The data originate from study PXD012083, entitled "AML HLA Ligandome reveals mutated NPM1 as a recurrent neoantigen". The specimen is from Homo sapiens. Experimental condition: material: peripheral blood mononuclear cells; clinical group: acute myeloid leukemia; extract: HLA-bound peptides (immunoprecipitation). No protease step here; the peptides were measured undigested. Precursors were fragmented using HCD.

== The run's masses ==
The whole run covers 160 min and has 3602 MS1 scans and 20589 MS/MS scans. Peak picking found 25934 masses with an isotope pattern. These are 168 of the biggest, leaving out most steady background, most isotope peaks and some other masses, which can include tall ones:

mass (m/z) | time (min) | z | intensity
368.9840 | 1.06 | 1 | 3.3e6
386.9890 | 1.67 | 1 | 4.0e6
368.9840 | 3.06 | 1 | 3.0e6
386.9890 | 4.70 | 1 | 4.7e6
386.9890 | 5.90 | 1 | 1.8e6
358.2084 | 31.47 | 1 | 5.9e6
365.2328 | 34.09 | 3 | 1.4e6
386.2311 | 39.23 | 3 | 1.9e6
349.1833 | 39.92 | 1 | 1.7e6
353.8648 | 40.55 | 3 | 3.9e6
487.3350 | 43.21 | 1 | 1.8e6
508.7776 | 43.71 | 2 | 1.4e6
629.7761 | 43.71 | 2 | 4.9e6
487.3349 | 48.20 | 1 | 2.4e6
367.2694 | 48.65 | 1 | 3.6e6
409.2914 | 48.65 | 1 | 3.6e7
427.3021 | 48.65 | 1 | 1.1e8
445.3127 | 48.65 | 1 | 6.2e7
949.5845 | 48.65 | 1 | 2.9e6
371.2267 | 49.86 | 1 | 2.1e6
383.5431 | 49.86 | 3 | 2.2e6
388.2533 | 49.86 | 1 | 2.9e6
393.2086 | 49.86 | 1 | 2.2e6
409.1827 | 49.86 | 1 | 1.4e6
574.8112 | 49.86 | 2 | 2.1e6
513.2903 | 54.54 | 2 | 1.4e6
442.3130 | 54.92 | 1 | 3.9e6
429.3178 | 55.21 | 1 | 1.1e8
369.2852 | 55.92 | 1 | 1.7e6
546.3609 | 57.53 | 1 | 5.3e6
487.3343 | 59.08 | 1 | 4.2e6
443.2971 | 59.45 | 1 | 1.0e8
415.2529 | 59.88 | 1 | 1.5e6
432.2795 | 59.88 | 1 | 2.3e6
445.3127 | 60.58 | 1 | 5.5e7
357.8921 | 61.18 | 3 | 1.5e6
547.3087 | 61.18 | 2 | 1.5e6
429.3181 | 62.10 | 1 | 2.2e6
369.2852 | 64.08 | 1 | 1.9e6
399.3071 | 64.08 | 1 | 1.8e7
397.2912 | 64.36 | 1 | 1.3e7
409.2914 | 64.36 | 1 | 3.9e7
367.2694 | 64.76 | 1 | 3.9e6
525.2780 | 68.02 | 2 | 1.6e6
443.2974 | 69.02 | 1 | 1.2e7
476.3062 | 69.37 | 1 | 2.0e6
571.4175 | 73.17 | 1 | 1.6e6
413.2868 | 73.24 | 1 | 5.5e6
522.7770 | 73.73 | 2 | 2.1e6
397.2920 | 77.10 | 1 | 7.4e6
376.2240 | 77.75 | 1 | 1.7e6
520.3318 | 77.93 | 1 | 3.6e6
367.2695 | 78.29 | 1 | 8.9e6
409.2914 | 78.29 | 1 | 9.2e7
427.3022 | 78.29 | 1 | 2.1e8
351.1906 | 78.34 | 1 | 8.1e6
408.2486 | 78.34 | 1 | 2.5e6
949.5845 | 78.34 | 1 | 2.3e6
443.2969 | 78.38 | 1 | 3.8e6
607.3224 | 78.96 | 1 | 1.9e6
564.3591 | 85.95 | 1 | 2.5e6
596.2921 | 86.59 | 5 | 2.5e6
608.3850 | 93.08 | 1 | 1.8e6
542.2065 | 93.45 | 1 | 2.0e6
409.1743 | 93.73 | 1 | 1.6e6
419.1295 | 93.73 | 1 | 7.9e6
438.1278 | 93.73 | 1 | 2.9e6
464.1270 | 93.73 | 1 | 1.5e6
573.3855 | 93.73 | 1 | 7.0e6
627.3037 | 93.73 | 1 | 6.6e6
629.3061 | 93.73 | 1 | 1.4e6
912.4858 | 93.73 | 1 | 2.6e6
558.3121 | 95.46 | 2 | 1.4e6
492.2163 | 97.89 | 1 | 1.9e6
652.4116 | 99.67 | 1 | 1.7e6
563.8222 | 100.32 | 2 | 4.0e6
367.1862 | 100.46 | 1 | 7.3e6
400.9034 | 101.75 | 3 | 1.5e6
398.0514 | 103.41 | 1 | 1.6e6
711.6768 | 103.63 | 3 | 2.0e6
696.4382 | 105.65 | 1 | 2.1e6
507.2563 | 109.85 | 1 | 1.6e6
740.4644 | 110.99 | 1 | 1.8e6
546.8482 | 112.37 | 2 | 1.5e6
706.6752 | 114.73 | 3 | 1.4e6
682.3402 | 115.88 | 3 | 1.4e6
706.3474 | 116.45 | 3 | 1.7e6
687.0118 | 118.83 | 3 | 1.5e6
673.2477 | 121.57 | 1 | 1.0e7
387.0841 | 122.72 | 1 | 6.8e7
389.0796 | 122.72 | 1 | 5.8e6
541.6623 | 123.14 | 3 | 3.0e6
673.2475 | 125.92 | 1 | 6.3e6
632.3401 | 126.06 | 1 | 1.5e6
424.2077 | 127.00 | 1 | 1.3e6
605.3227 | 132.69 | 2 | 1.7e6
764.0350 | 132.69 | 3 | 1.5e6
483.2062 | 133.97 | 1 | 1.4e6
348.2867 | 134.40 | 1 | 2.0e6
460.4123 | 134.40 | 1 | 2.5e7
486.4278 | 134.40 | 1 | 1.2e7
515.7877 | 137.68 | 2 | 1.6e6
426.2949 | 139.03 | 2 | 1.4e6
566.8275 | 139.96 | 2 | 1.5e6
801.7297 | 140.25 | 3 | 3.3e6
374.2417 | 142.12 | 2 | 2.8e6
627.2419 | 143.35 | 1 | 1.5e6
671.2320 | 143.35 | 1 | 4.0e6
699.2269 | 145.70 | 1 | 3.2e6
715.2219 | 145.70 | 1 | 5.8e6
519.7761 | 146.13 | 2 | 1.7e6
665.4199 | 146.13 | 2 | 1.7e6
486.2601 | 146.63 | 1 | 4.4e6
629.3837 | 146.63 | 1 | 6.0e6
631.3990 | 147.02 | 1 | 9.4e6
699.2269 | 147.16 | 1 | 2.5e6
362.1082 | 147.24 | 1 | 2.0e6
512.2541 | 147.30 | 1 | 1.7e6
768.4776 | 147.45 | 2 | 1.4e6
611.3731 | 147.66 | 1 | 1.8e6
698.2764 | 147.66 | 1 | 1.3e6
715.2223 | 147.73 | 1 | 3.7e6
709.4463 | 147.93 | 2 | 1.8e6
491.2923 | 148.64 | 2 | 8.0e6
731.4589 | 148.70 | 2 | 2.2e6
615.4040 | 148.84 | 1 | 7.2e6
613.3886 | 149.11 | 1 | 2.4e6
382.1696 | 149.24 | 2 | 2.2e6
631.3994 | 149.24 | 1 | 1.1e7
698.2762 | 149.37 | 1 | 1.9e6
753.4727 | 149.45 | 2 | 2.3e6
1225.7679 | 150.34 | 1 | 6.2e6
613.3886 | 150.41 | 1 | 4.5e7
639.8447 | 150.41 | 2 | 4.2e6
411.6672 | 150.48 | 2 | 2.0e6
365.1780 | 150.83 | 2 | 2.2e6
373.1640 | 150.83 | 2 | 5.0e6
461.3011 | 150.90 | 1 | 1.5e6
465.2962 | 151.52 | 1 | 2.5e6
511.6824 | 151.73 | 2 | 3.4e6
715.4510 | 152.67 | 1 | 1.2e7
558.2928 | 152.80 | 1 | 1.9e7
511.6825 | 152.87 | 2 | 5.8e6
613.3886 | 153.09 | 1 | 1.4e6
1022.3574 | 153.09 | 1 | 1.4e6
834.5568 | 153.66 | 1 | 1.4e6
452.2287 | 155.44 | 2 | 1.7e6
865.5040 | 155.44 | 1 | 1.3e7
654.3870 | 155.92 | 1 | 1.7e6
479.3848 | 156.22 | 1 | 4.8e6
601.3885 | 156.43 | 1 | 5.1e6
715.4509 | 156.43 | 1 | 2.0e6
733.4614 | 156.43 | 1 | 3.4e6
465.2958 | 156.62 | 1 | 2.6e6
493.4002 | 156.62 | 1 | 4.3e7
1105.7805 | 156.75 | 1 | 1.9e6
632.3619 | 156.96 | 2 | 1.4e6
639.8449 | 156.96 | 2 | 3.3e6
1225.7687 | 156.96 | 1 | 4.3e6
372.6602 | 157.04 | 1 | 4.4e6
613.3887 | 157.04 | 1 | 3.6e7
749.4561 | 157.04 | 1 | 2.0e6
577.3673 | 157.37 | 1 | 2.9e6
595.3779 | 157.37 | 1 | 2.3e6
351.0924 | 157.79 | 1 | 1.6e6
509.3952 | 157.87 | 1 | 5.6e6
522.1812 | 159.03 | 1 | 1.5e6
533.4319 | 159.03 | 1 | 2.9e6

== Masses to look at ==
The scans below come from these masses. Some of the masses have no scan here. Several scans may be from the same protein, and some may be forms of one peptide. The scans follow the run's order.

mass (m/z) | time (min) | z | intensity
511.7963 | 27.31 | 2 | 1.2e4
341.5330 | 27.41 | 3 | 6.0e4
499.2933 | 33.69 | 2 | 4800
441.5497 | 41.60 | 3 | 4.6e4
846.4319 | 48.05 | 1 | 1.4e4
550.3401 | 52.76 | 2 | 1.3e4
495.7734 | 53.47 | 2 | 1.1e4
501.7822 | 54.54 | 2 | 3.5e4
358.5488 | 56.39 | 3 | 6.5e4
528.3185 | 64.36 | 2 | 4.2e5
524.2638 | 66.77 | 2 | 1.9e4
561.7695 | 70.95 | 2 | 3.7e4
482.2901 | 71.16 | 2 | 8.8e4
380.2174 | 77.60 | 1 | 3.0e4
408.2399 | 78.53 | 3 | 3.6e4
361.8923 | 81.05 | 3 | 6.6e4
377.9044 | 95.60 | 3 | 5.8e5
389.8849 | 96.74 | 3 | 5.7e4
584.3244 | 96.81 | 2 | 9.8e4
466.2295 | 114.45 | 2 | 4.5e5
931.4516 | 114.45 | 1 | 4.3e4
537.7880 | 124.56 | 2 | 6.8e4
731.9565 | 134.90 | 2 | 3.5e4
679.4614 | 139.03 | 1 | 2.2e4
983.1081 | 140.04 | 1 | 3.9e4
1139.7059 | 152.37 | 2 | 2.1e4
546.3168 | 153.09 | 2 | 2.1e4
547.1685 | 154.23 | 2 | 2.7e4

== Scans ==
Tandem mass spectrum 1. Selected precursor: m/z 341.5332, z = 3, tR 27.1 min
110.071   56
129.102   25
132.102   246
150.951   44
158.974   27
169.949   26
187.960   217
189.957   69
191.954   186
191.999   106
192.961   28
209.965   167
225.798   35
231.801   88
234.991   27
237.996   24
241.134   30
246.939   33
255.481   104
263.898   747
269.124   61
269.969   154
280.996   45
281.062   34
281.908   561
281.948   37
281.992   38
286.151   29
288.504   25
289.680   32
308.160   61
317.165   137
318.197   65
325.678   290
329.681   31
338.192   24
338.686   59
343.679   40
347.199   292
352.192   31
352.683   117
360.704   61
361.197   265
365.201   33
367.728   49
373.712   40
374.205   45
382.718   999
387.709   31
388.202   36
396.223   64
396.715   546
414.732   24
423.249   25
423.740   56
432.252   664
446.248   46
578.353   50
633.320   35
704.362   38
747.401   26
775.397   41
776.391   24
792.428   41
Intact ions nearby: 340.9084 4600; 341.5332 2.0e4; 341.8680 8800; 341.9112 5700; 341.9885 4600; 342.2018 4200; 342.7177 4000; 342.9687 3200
Peak labels: H immonium (110.07), y1 (132.10), b2-NH3 (269.12), b2 (286.15), b5-NH3++ (317.17), b5++ (325.68), b6-H2O++ (352.19), b6-NH3++ (352.68), b6++ (361.20), b7-H2O++ (387.71), b7-NH3++ (388.20), b7++ (396.72), b8++ (446.25), b5-NH3 (633.32), b6-NH3 (704.36), b7-NH3 (775.40), b7 (792.43)
Leading candidate: ERHARAAVL (near certain, 99%)
From: RNA-binding protein Raly (RALY, Q9UKM9)

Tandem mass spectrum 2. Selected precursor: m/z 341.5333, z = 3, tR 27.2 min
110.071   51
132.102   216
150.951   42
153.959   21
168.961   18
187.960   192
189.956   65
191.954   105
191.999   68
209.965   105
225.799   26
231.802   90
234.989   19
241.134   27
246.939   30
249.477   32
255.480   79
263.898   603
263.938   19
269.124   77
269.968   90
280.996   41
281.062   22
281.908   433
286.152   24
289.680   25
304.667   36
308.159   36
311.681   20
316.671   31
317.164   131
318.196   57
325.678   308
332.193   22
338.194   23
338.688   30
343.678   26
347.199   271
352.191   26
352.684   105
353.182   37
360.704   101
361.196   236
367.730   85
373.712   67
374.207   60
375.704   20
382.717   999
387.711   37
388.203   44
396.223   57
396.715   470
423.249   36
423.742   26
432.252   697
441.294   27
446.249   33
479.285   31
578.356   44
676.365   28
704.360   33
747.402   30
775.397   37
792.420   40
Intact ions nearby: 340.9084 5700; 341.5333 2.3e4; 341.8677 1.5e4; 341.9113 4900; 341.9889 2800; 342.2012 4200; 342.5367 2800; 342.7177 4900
Same precursor as scan 1 and at about the same time. Recurring here: that scan's b2, b5++, b6++, b7, b7++, b8++ and y1.
Peak labels: H immonium (110.07), y1 (132.10), b2-NH3 (269.12), b2 (286.15), b5-H2O++ (316.67), b5-NH3++ (317.16), b5++ (325.68), b6-H2O++ (352.19), b6-NH3++ (352.68), b6++ (361.20), b7-H2O++ (387.71), b7-NH3++ (388.20), b7++ (396.72), b8++ (446.25), b6-NH3 (704.36), b7-NH3 (775.40), b7 (792.42)
Leading candidate: ERHARAAVL (near certain, 98%)
From: RNA-binding protein Raly (RALY, Q9UKM9)

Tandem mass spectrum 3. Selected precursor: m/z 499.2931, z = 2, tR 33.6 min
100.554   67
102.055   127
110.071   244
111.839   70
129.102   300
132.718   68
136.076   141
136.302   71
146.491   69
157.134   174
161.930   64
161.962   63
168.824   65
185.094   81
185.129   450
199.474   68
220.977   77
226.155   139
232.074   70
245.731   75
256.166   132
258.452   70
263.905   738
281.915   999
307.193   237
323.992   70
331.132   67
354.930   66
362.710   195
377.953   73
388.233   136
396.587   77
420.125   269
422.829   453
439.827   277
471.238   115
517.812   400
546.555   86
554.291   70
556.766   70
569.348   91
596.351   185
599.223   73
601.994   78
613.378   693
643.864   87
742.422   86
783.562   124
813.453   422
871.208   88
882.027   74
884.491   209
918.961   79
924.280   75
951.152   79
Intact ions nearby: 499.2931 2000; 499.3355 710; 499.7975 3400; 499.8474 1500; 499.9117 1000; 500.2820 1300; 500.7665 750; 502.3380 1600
Peak labels: E immonium (102.06), a2 (157.13), b2 (185.13), b3 (256.17), y5++ (307.19), y6-H2O++ (362.71), y3 (388.23), y5-NH3 (596.35), y5 (613.38), y6 (742.42), y7 (813.45), y8 (884.49)
Leading candidate: LAAEPKVNR (very likely, 95%)
From: Heterogeneous nuclear ribonucleoproteins C1/C2 (HNRNPC, P07910) (or a close relative)

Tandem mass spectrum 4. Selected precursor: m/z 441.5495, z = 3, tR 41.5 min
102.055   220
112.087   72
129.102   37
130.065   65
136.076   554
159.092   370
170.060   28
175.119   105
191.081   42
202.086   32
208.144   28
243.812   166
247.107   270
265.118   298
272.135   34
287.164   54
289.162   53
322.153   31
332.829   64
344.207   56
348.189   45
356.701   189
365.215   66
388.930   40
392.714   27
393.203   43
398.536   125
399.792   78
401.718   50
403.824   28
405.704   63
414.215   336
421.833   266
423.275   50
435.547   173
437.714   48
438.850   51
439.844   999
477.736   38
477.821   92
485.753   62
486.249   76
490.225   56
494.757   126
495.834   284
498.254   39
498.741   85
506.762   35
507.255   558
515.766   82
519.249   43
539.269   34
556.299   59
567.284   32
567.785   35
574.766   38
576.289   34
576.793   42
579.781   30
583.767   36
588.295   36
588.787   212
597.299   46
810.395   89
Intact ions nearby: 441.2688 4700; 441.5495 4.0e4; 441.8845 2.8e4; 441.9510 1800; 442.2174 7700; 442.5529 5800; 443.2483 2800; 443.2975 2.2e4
Peak labels: a1 (102.06), R-NH3 immonium (112.09), Y immonium (136.08), W immonium (159.09), y1 (175.12), a2 (265.12), y2-NH3 (272.14), y4++ (287.16), y2 (289.16), y5-NH3++ (356.70), y5++ (365.22), y8+++ (398.54), y6-NH3++ (414.22), parent-H2O+++ (435.55), y7-H2O++ (506.76), y7-NH3++ (507.26), y7++ (515.77), y4-NH3 (556.30), b8++ (574.77), y8-H2O++ (588.30), y8-NH3++ (588.79), y8++ (597.30)
Leading candidate: EYWDRQRNR (near certain, 99%)
From: tRNA (34-2'-O)-methyltransferase regulator WDR6 (WDR6, Q9NNW5)

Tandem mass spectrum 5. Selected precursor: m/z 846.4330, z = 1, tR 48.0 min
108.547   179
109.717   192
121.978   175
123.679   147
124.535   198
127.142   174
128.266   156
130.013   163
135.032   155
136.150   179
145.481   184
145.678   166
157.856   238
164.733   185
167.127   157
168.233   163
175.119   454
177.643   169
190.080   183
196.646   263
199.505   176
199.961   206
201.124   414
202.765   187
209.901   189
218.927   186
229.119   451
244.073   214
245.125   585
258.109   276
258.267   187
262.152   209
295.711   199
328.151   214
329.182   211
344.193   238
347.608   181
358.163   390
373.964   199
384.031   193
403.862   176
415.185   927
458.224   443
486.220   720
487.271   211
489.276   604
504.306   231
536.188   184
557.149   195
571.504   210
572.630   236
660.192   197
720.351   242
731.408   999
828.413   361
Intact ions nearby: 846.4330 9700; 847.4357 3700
Peak labels: y1 (175.12), a2 (201.12), b2 (229.12), internal EGA (258.11), y2 (262.15), b3 (358.16), b4 (415.19), a5 (458.22), b5 (486.22), y5 (489.28), y7 (731.41), parent-H2O (828.41)
Leading candidate: DLEGAVSR (very likely, 95%); DLEQVSR (long shot, 5%)
More than one peptide fits the precursor and some of the fragments.
From: Pinin (PNN, Q9H307)

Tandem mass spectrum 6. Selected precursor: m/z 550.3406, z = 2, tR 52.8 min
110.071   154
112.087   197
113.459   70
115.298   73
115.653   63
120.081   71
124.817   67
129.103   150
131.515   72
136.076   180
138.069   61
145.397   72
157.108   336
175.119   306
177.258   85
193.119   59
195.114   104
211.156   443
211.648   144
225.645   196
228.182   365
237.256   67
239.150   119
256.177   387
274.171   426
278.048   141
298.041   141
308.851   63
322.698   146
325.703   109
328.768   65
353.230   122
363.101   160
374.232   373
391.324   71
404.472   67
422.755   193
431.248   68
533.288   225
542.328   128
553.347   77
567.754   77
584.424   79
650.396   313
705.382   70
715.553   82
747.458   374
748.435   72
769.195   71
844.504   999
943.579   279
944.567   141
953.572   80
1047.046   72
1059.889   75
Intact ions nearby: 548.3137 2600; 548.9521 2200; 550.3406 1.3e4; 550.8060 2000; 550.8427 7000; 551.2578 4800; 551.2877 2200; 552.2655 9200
Peak labels: R-NH3 immonium (112.09), y1-H2O (157.11), y1 (175.12), internal PP (195.11), a2 (228.18), b2-NH3 (239.15), b2 (256.18), b5++ (274.17), b6++ (322.70), y6++ (325.70), b3 (353.23), y7++ (374.23), y8++ (422.76), y5 (553.35), y6 (650.40), y7 (747.46), y8 (844.50), y9 (943.58)
Leading candidate: RVPPPPPIAR (near certain, 99%)
From: Heterogeneous nuclear ribonucleoproteins C1/C2 (HNRNPC, P07910)

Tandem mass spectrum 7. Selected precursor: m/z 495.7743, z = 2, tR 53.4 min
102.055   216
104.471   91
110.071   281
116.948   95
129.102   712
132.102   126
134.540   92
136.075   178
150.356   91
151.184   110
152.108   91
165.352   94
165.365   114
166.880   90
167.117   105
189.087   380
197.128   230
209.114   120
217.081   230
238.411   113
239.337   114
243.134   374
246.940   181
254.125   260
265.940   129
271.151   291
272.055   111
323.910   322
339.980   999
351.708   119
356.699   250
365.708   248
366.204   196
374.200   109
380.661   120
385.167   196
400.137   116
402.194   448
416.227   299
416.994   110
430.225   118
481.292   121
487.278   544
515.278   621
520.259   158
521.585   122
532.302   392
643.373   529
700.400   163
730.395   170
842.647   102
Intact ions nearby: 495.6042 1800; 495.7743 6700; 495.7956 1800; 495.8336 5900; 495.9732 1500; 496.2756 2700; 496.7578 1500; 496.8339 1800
Peak labels: E immonium (102.06), y1 (132.10), y2-H2O (243.13), b2-NH3 (254.13), b2 (271.15), b6-H2O++ (356.70), b6++ (365.71), a3 (374.20), b3-NH3 (385.17), b3 (402.19), b7++ (430.23), a4 (487.28), b4 (515.28), b5 (643.37), b6 (730.40)
Leading candidate: NRMIKSEL (very likely, 95%)
From: Fanconi anemia group I protein (FANCI, Q9NVI1)

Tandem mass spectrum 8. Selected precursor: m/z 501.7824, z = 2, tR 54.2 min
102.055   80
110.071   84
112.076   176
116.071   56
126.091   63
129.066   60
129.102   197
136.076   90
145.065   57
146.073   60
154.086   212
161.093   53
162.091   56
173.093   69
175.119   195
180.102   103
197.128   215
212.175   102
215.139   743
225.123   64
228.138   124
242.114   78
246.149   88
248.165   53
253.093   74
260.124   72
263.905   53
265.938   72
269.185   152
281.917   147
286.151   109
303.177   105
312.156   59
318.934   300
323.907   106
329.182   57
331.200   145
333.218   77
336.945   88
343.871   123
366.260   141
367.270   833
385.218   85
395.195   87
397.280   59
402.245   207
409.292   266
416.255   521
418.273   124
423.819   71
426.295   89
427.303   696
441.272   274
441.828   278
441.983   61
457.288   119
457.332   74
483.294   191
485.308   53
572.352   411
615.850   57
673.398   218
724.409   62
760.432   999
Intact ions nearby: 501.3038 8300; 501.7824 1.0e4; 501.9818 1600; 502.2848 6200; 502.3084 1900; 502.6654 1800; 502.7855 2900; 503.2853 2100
Peak labels: a1 (102.06), y1 (175.12), a2 (215.14), b2-H2O (225.12), internal STA-H2O (242.11), internal STA (260.12), y2-NH3 (286.15), y2 (303.18), b3-H2O (312.16), y3-NH3 (385.22), y3 (402.25), y5 (572.35), y6 (673.40), y7 (760.43)
Leading candidate: EISTAVVQR (near certain, 99%)
From: Formin-binding protein 4 (FNBP4, Q8N3X1)

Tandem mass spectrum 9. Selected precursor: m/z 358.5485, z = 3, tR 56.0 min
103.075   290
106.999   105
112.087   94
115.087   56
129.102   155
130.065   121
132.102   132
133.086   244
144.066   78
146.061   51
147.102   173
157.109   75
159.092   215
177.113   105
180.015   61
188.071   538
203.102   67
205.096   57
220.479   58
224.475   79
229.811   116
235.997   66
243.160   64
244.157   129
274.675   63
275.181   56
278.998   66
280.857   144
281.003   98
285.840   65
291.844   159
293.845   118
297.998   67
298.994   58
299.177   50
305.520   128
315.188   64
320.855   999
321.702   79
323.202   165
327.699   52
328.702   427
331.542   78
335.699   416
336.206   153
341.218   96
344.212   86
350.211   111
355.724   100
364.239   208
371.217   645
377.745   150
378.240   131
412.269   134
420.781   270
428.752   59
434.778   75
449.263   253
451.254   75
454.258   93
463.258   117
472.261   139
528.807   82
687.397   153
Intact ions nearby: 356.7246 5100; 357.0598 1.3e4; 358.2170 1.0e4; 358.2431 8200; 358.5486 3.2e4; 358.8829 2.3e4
Peak labels: R-NH3 immonium (112.09), y1 (132.10), b2++ (157.11), b5-NH3++ (335.70), b5++ (344.21), b6-NH3++ (371.22), b8-NH3++ (463.26)
Leading candidate: RRFARAPSL (long shot, 30%)
From: Ras guanyl-releasing protein 3 (RASGRP3, Q8IV61), if the peptide is right

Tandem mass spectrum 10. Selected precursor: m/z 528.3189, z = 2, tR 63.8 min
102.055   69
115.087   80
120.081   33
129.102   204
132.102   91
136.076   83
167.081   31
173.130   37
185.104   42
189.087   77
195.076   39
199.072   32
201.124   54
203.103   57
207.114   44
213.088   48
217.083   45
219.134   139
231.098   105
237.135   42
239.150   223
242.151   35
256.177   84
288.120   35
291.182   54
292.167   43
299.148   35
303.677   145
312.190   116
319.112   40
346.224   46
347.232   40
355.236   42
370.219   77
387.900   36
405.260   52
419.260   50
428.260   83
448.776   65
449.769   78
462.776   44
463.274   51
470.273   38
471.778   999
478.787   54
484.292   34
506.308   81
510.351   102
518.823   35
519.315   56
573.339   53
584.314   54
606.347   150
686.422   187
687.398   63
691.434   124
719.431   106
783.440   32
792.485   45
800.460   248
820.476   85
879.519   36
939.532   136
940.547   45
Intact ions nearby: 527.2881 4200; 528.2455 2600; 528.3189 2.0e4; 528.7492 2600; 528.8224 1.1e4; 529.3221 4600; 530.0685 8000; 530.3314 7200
Peak labels: y1 (132.10), y2-H2O (201.12), y2 (219.13), b2-NH3 (239.15), b2 (256.18), b5-NH3++ (303.68), b5++ (312.19), b3 (370.22), b7++ (419.26), b8++ (462.78), b8++ iso1 (463.27), y8-NH3++ (470.27), y8++ (478.79), parent-H2O++ (519.32), b5-NH3 (606.35), y6 (686.42), b6-NH3 (719.43), y7-NH3 (783.44), y7 (800.46), b7-NH3 (820.48), y8-NH3 (939.53)
Leading candidate: VRNPRITSL (very likely, 90%)
From: Centrosomal protein of 192 kDa (CEP192, Q8TEP8)

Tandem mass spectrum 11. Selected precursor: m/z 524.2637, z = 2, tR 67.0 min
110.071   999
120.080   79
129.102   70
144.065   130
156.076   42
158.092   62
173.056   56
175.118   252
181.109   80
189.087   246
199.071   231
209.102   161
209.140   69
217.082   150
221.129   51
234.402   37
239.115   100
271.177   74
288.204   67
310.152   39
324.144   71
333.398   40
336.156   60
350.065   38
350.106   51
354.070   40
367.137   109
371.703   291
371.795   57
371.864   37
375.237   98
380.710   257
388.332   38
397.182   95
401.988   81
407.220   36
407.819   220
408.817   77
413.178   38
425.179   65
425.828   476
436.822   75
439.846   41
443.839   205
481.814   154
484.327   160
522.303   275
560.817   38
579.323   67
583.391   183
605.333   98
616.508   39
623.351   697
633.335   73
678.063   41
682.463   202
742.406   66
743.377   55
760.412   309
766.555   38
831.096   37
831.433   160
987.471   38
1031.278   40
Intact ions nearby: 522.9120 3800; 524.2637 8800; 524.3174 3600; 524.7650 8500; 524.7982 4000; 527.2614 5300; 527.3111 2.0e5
Peak labels: H immonium (110.07), F immonium (120.08), y1-NH3 (158.09), y1 (175.12), internal AH-CO (181.11), a2 (189.09), b2-H2O (199.07), internal AH (209.10), b2 (217.08), internal HT (239.12), y2-NH3 (271.18), y2 (288.20), internal TAH (310.15), internal TFS (336.16), y6-H2O++ (371.70), y3 (375.24), y6++ (380.71), a4 (397.18), y7-H2O++ (407.22), b4 (425.18), y4 (522.30), y5 (623.35), y6-H2O (742.41), y6-NH3 (743.38), y6 (760.41)
Leading candidate: DTAHTFSLR (near certain, 99%)
From: Centrosomal protein of 95 kDa (CEP95, Q96GE4)

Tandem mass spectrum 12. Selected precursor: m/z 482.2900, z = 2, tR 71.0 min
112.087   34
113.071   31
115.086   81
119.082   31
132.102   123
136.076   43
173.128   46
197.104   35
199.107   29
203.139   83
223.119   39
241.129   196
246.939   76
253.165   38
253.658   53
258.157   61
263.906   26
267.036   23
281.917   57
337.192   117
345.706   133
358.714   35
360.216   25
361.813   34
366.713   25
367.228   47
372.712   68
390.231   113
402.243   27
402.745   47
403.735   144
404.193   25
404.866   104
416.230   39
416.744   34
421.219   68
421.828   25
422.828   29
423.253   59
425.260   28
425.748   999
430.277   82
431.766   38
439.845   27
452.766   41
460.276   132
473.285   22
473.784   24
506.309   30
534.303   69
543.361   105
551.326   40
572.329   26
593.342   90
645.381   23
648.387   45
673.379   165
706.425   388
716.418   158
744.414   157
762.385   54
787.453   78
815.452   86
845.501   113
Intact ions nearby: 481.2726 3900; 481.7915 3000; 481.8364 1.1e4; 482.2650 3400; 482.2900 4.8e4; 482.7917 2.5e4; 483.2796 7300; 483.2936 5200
Peak labels: R-NH3 immonium (112.09), y1 (132.10), Y immonium (136.08), y2 (203.14), b2-NH3 (241.13), b2 (258.16), b5-NH3++ (337.19), b5++ (345.71), b6-NH3++ (372.71), b3-NH3 (404.19), b7++ (416.74), b3 (421.22), y7-NH3++ (423.25), y4 (430.28), y7++ (431.77), parent-H2O++ (473.29), parent-H2O++ iso1 (473.78), a4 (506.31), b4 (534.30), y5 (543.36), b5-NH3 (673.38), y6 (706.43), b6-NH3 (744.41), b7-NH3 (815.45), y7-NH3 (845.50)
Leading candidate: TRYLRAAL (near certain, 99%)
From: C-type lectin domain family 11 member A (CLEC11A, Q9Y240)

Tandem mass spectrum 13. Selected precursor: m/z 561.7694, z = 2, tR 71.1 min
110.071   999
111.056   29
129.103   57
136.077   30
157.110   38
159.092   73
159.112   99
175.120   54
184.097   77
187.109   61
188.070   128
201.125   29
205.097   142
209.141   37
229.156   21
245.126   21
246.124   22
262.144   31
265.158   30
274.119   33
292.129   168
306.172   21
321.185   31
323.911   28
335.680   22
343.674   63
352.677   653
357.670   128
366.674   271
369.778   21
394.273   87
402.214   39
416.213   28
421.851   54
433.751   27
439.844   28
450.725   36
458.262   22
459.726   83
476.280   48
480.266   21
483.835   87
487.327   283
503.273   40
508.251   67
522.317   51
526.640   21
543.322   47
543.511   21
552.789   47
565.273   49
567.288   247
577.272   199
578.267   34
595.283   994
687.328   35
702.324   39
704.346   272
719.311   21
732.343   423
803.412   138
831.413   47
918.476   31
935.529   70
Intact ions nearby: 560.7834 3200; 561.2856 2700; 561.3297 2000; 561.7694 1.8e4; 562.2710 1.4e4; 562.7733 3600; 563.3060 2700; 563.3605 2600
Peak labels: H immonium (110.07), Y immonium (136.08), W immonium (159.09), internal VS-CO (159.11), internal VS (187.11), y1 (205.10), y2-H2O (274.12), y2 (292.13), b6-H2O++ (357.67), b6++ (366.67), b7++ (416.21), b8-H2O++ (450.73), b8++ (459.73), b4 (508.25), a5 (567.29), b5-H2O (577.27), b5 (595.28), y6 (702.32), a6 (704.35), b6 (732.34), a7 (803.41), b7 (831.41)
Leading candidate: RTYSSHVSW (near certain, 99%)
From: Zinc finger SWIM domain-containing protein 8 (ZSWIM8, A7E2V4)

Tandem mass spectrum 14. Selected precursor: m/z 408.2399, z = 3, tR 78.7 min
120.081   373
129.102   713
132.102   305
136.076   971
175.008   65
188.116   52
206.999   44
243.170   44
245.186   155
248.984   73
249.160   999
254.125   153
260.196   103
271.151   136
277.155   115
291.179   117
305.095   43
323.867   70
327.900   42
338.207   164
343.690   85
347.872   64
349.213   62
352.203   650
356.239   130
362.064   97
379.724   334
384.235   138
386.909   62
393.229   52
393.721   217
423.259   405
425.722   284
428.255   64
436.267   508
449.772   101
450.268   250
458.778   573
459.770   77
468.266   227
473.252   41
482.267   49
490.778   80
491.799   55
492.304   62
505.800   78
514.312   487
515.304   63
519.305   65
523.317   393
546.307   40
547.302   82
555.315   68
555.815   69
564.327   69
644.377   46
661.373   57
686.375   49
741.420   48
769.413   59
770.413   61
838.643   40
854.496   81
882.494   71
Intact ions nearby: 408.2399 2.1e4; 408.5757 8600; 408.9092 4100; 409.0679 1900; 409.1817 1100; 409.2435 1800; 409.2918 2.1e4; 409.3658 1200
Peak labels: y1 (132.10), Y immonium (136.08), y2-NH3 (243.17), b2-NH3 (254.13), y2 (260.20), b2 (271.15), b5-NH3++ (343.69), b5++ (352.20), a3 (356.24), b3 (384.24), parent-CH4SO+++ (386.91), b6++ (425.72), y7-NH3++ (468.27), b7-H2O++ (473.25), b7++ (482.27), a4 (519.31), b8++ (546.31), b4 (547.30), b5-NH3 (686.38)
Leading candidate: NRIYRM(+15.99)IKL (near certain, 99%)
From: Heat shock protein HSP 90-beta (HSP90AB1, P08238) (or a close relative)

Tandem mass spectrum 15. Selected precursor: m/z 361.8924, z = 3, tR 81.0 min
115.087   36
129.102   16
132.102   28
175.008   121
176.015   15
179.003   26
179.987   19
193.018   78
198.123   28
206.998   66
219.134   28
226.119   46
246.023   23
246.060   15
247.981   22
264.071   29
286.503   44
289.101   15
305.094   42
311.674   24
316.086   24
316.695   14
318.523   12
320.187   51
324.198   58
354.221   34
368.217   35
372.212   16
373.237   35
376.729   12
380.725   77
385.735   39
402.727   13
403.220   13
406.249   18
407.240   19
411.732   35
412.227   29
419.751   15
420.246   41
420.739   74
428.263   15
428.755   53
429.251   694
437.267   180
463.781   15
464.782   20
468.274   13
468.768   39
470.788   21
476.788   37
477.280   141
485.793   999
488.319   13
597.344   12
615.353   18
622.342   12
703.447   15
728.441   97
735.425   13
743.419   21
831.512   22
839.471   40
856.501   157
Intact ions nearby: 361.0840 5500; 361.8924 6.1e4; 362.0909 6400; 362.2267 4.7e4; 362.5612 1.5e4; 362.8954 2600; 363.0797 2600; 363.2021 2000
Peak labels: y1 (132.10), internal PQ-CO (198.12), y2 (219.13), internal PQ (226.12), y8+++ (324.20), b6-NH3++ (368.22), y6++ (373.24), b6++ (376.73), y7-H2O++ (428.26), y7-NH3++ (428.76), y7++ (437.27), b8-NH3++ (468.27), b8++ (476.79), y8-NH3++ (477.28), y8++ (485.79), y4 (488.32), y6-NH3 (728.44), b6-NH3 (735.43), y7-NH3 (856.50)
Leading candidate: LPQTRRISL (near certain, 99%)
From: Lipopolysaccharide-responsive and beige-like anchor protein (LRBA, P50851)

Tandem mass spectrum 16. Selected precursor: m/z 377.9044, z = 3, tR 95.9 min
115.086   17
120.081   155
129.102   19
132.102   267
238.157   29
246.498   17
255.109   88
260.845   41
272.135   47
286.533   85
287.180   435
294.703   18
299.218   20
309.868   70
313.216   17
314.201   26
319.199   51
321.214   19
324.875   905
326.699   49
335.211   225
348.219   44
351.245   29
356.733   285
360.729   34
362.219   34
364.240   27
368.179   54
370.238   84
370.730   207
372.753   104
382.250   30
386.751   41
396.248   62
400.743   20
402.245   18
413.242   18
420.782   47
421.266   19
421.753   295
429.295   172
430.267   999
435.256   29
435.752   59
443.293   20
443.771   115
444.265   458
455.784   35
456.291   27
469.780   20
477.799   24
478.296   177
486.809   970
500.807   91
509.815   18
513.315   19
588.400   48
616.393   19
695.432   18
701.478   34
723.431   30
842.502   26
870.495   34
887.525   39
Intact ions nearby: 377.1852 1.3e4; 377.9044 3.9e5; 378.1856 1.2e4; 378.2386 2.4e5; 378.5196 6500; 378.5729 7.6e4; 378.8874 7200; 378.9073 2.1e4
Peak labels: F immonium (120.08), y1 (132.10), b2-NH3 (255.11), b2 (272.14), b5-NH3++ (326.70), b5++ (335.21), b6-NH3++ (362.22), b6++ (370.73), b7-H2O++ (435.26), b7-NH3++ (435.75), b7++ (444.27), b8++ (500.81), b4 (513.32), b6-NH3 (723.43), b7-NH3 (870.50), b7 (887.53)
Leading candidate: DRIKRAFLI (near certain, 99%)
From: Large ribosomal subunit protein eL34 (RPL34, P49207)

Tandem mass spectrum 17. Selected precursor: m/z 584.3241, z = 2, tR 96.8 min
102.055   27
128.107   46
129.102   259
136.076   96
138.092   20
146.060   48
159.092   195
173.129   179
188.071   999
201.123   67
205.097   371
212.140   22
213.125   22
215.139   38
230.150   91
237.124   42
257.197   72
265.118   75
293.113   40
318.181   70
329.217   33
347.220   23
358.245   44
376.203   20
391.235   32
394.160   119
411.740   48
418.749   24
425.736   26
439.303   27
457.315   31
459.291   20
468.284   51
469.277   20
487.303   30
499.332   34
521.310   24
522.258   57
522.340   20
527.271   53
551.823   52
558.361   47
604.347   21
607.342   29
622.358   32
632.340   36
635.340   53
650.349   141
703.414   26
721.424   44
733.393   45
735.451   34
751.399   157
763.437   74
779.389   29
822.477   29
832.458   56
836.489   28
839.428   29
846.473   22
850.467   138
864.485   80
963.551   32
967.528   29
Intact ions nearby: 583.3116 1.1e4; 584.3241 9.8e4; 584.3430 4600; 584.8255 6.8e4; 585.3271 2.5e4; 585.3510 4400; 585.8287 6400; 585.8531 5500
Peak labels: E immonium (102.06), Y immonium (136.08), W immonium (159.09), a2 (173.13), b2 (201.12), y1 (205.10), y2 (318.18), b3 (329.22), internal TKK (358.25), internal TYE (394.16), b7++ (425.74), b4-H2O (439.30), b4 (457.32), internal TKKT (459.29), internal KKTY (521.31), internal KTYE (522.26), b5 (558.36), b6-H2O (703.41), b6 (721.42), a7 (822.48), b7-H2O (832.46), y6 (839.43), b7 (850.47), b8 (963.55), y7 (967.53)
Leading candidate: VTKKTYEIW (near certain, 99%)
From: Chromodomain-helicase-DNA-binding protein 4 (CHD4, Q14839)

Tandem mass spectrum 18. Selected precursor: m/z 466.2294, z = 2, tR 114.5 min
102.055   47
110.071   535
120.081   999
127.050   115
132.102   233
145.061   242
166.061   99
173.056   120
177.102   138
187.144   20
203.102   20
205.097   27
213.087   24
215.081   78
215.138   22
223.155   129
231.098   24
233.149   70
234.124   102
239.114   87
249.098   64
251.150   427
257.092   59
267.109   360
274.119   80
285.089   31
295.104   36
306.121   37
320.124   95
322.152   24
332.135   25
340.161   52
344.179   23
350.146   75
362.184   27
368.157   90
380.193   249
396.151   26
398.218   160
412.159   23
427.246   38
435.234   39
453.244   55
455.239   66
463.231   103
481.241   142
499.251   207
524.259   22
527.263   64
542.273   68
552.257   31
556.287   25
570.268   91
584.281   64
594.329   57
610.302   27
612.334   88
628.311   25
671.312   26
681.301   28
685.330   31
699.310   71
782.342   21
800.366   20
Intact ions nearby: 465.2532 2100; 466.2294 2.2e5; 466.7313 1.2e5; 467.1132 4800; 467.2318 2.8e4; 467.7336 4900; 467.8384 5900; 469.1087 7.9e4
Peak labels: E immonium (102.06), H immonium (110.07), F immonium (120.08), y1 (132.10), a2 (145.06), b2 (173.06), internal GF-CO (177.10), internal ET-CO (203.10), internal GF (205.10), internal ET-H2O (213.09), y2-H2O (215.14), internal LH-CO (223.16), internal ET (231.10), y2 (233.15), internal HE-CO (239.11), internal HE-H2O (249.10), internal LH (251.15), internal HE (267.11), b3 (320.12), y3-H2O (344.18), internal HET-H2O (350.15), internal LHE-H2O (362.18), internal HET (368.16), internal LHE (380.19), internal FLH (398.22), internal GFLH (455.24), y4-H2O (481.24), y4 (499.25), internal FLHE (527.26), a5 (542.27), b5-H2O (552.26), b5 (570.27), y5-H2O (594.33), y5 (612.33), a6 (671.31), b6-H2O (681.30), b6 (699.31), b7-H2O (782.34)
Leading candidate: DGFLHETL (near certain, 99%)
From: Protein FRG1 (FRG1, Q14331)

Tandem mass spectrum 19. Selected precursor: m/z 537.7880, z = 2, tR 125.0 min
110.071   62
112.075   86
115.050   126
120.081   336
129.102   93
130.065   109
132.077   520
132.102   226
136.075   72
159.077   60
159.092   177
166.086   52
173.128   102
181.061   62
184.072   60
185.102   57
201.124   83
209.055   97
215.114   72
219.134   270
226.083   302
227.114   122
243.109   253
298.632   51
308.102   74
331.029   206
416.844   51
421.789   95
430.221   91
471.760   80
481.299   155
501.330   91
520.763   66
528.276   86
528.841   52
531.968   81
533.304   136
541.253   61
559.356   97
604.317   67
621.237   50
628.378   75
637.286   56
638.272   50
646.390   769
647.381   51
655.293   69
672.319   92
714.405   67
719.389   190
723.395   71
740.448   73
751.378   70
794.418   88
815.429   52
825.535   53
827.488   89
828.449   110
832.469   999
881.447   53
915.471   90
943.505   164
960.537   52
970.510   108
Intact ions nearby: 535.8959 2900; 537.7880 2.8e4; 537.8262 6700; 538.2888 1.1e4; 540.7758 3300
Peak labels: y1 (132.10), internal AS (159.08), W immonium (159.09), y2-H2O (201.12), a2 (215.11), y2 (219.13), b2-NH3 (226.08), b2 (243.11), internal WSR (430.22), y8-H2O++ (471.76), y5 (559.36), y6-H2O (628.38), y6 (646.39), b5-NH3 (655.29), b5 (672.32), y7 (832.47), y8-NH3 (943.51), y8 (960.54)
Leading candidate: NQWSRIASL (near certain, 99%)
From: Cell division cycle 5-like protein (CDC5L, Q99459)

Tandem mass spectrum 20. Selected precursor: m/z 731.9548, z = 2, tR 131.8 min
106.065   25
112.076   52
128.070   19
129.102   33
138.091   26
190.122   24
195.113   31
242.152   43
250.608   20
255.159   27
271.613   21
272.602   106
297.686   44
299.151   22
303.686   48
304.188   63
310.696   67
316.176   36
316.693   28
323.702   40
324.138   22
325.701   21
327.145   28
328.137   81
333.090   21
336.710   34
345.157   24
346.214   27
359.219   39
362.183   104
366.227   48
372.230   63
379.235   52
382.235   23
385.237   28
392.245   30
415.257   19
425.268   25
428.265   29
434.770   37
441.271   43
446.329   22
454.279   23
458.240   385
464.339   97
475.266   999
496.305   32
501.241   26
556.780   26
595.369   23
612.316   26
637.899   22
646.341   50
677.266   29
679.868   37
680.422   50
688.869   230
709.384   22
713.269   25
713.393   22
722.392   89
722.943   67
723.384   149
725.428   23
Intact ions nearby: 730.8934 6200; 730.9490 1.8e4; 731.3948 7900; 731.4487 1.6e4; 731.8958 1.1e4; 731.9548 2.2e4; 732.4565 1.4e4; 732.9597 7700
Peak labels: no assignments
Leading candidate: none found

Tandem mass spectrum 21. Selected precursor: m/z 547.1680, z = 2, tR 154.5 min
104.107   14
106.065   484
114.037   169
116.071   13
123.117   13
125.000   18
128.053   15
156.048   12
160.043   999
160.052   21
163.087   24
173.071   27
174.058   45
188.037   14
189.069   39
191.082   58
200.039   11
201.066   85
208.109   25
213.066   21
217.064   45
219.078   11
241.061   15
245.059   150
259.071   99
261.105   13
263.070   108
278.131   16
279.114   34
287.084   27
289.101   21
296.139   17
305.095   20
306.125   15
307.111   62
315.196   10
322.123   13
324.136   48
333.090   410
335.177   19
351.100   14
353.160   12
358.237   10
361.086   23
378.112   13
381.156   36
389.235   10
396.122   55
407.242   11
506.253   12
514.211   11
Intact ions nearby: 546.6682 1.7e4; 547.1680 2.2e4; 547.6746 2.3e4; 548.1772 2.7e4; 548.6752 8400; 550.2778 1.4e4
Peak labels: no assignments
Leading candidate: unidentified

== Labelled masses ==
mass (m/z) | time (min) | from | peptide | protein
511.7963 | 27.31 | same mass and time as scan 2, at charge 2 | ERHARAAVL | RALY
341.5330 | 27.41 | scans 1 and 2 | ERHARAAVL | RALY
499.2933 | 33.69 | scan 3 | LAAEPKVNR | HNRNPC (or a close relative)
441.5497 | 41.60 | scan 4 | EYWDRQRNR | WDR6
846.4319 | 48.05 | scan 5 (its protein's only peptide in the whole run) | DLEGAVSR | PNN (rests on one peptide)
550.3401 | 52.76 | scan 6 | RVPPPPPIAR | HNRNPC
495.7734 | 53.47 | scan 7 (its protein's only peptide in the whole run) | NRMIKSEL | FANCI (rests on one peptide)
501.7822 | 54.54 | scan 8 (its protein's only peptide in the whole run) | EISTAVVQR | FNBP4 (rests on one peptide)
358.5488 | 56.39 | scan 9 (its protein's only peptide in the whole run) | RRFARAPSL (only a guess) | RASGRP3, if the peptide is right (rests on one peptide)
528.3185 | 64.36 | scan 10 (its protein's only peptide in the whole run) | VRNPRITSL | CEP192 (rests on one peptide)
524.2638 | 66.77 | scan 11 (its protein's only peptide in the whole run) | DTAHTFSLR | CEP95 (rests on one peptide)
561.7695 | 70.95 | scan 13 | RTYSSHVSW | ZSWIM8
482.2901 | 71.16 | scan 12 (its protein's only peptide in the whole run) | TRYLRAAL | CLEC11A (rests on one peptide)
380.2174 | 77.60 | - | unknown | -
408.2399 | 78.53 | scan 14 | NRIYRM(+15.99)IKL | HSP90AB1 (or a close relative)
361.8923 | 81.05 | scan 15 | LPQTRRISL | LRBA
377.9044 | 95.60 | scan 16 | DRIKRAFLI | RPL34
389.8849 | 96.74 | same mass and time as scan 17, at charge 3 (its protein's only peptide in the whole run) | VTKKTYEIW | CHD4 (rests on one peptide)
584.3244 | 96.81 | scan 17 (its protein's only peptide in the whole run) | VTKKTYEIW | CHD4 (rests on one peptide)
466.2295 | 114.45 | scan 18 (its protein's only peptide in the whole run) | DGFLHETL | FRG1 (rests on one peptide)
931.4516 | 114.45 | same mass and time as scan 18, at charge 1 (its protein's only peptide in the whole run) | DGFLHETL | FRG1 (rests on one peptide)
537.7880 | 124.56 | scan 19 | NQWSRIASL | CDC5L
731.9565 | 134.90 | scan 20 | unknown | -
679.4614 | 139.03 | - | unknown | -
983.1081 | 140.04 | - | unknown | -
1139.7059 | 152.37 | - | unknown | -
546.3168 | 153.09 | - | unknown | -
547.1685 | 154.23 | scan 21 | unknown | -

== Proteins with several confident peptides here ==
- Scans 3 and 6: 2 peptides of Heterogeneous nuclear ribonucleoproteins C1/C2 (HNRNPC, P07910). These scans cover residues 84-92 and 142-151 of its 306 residues. 1 of the peptides could also come from a close relative.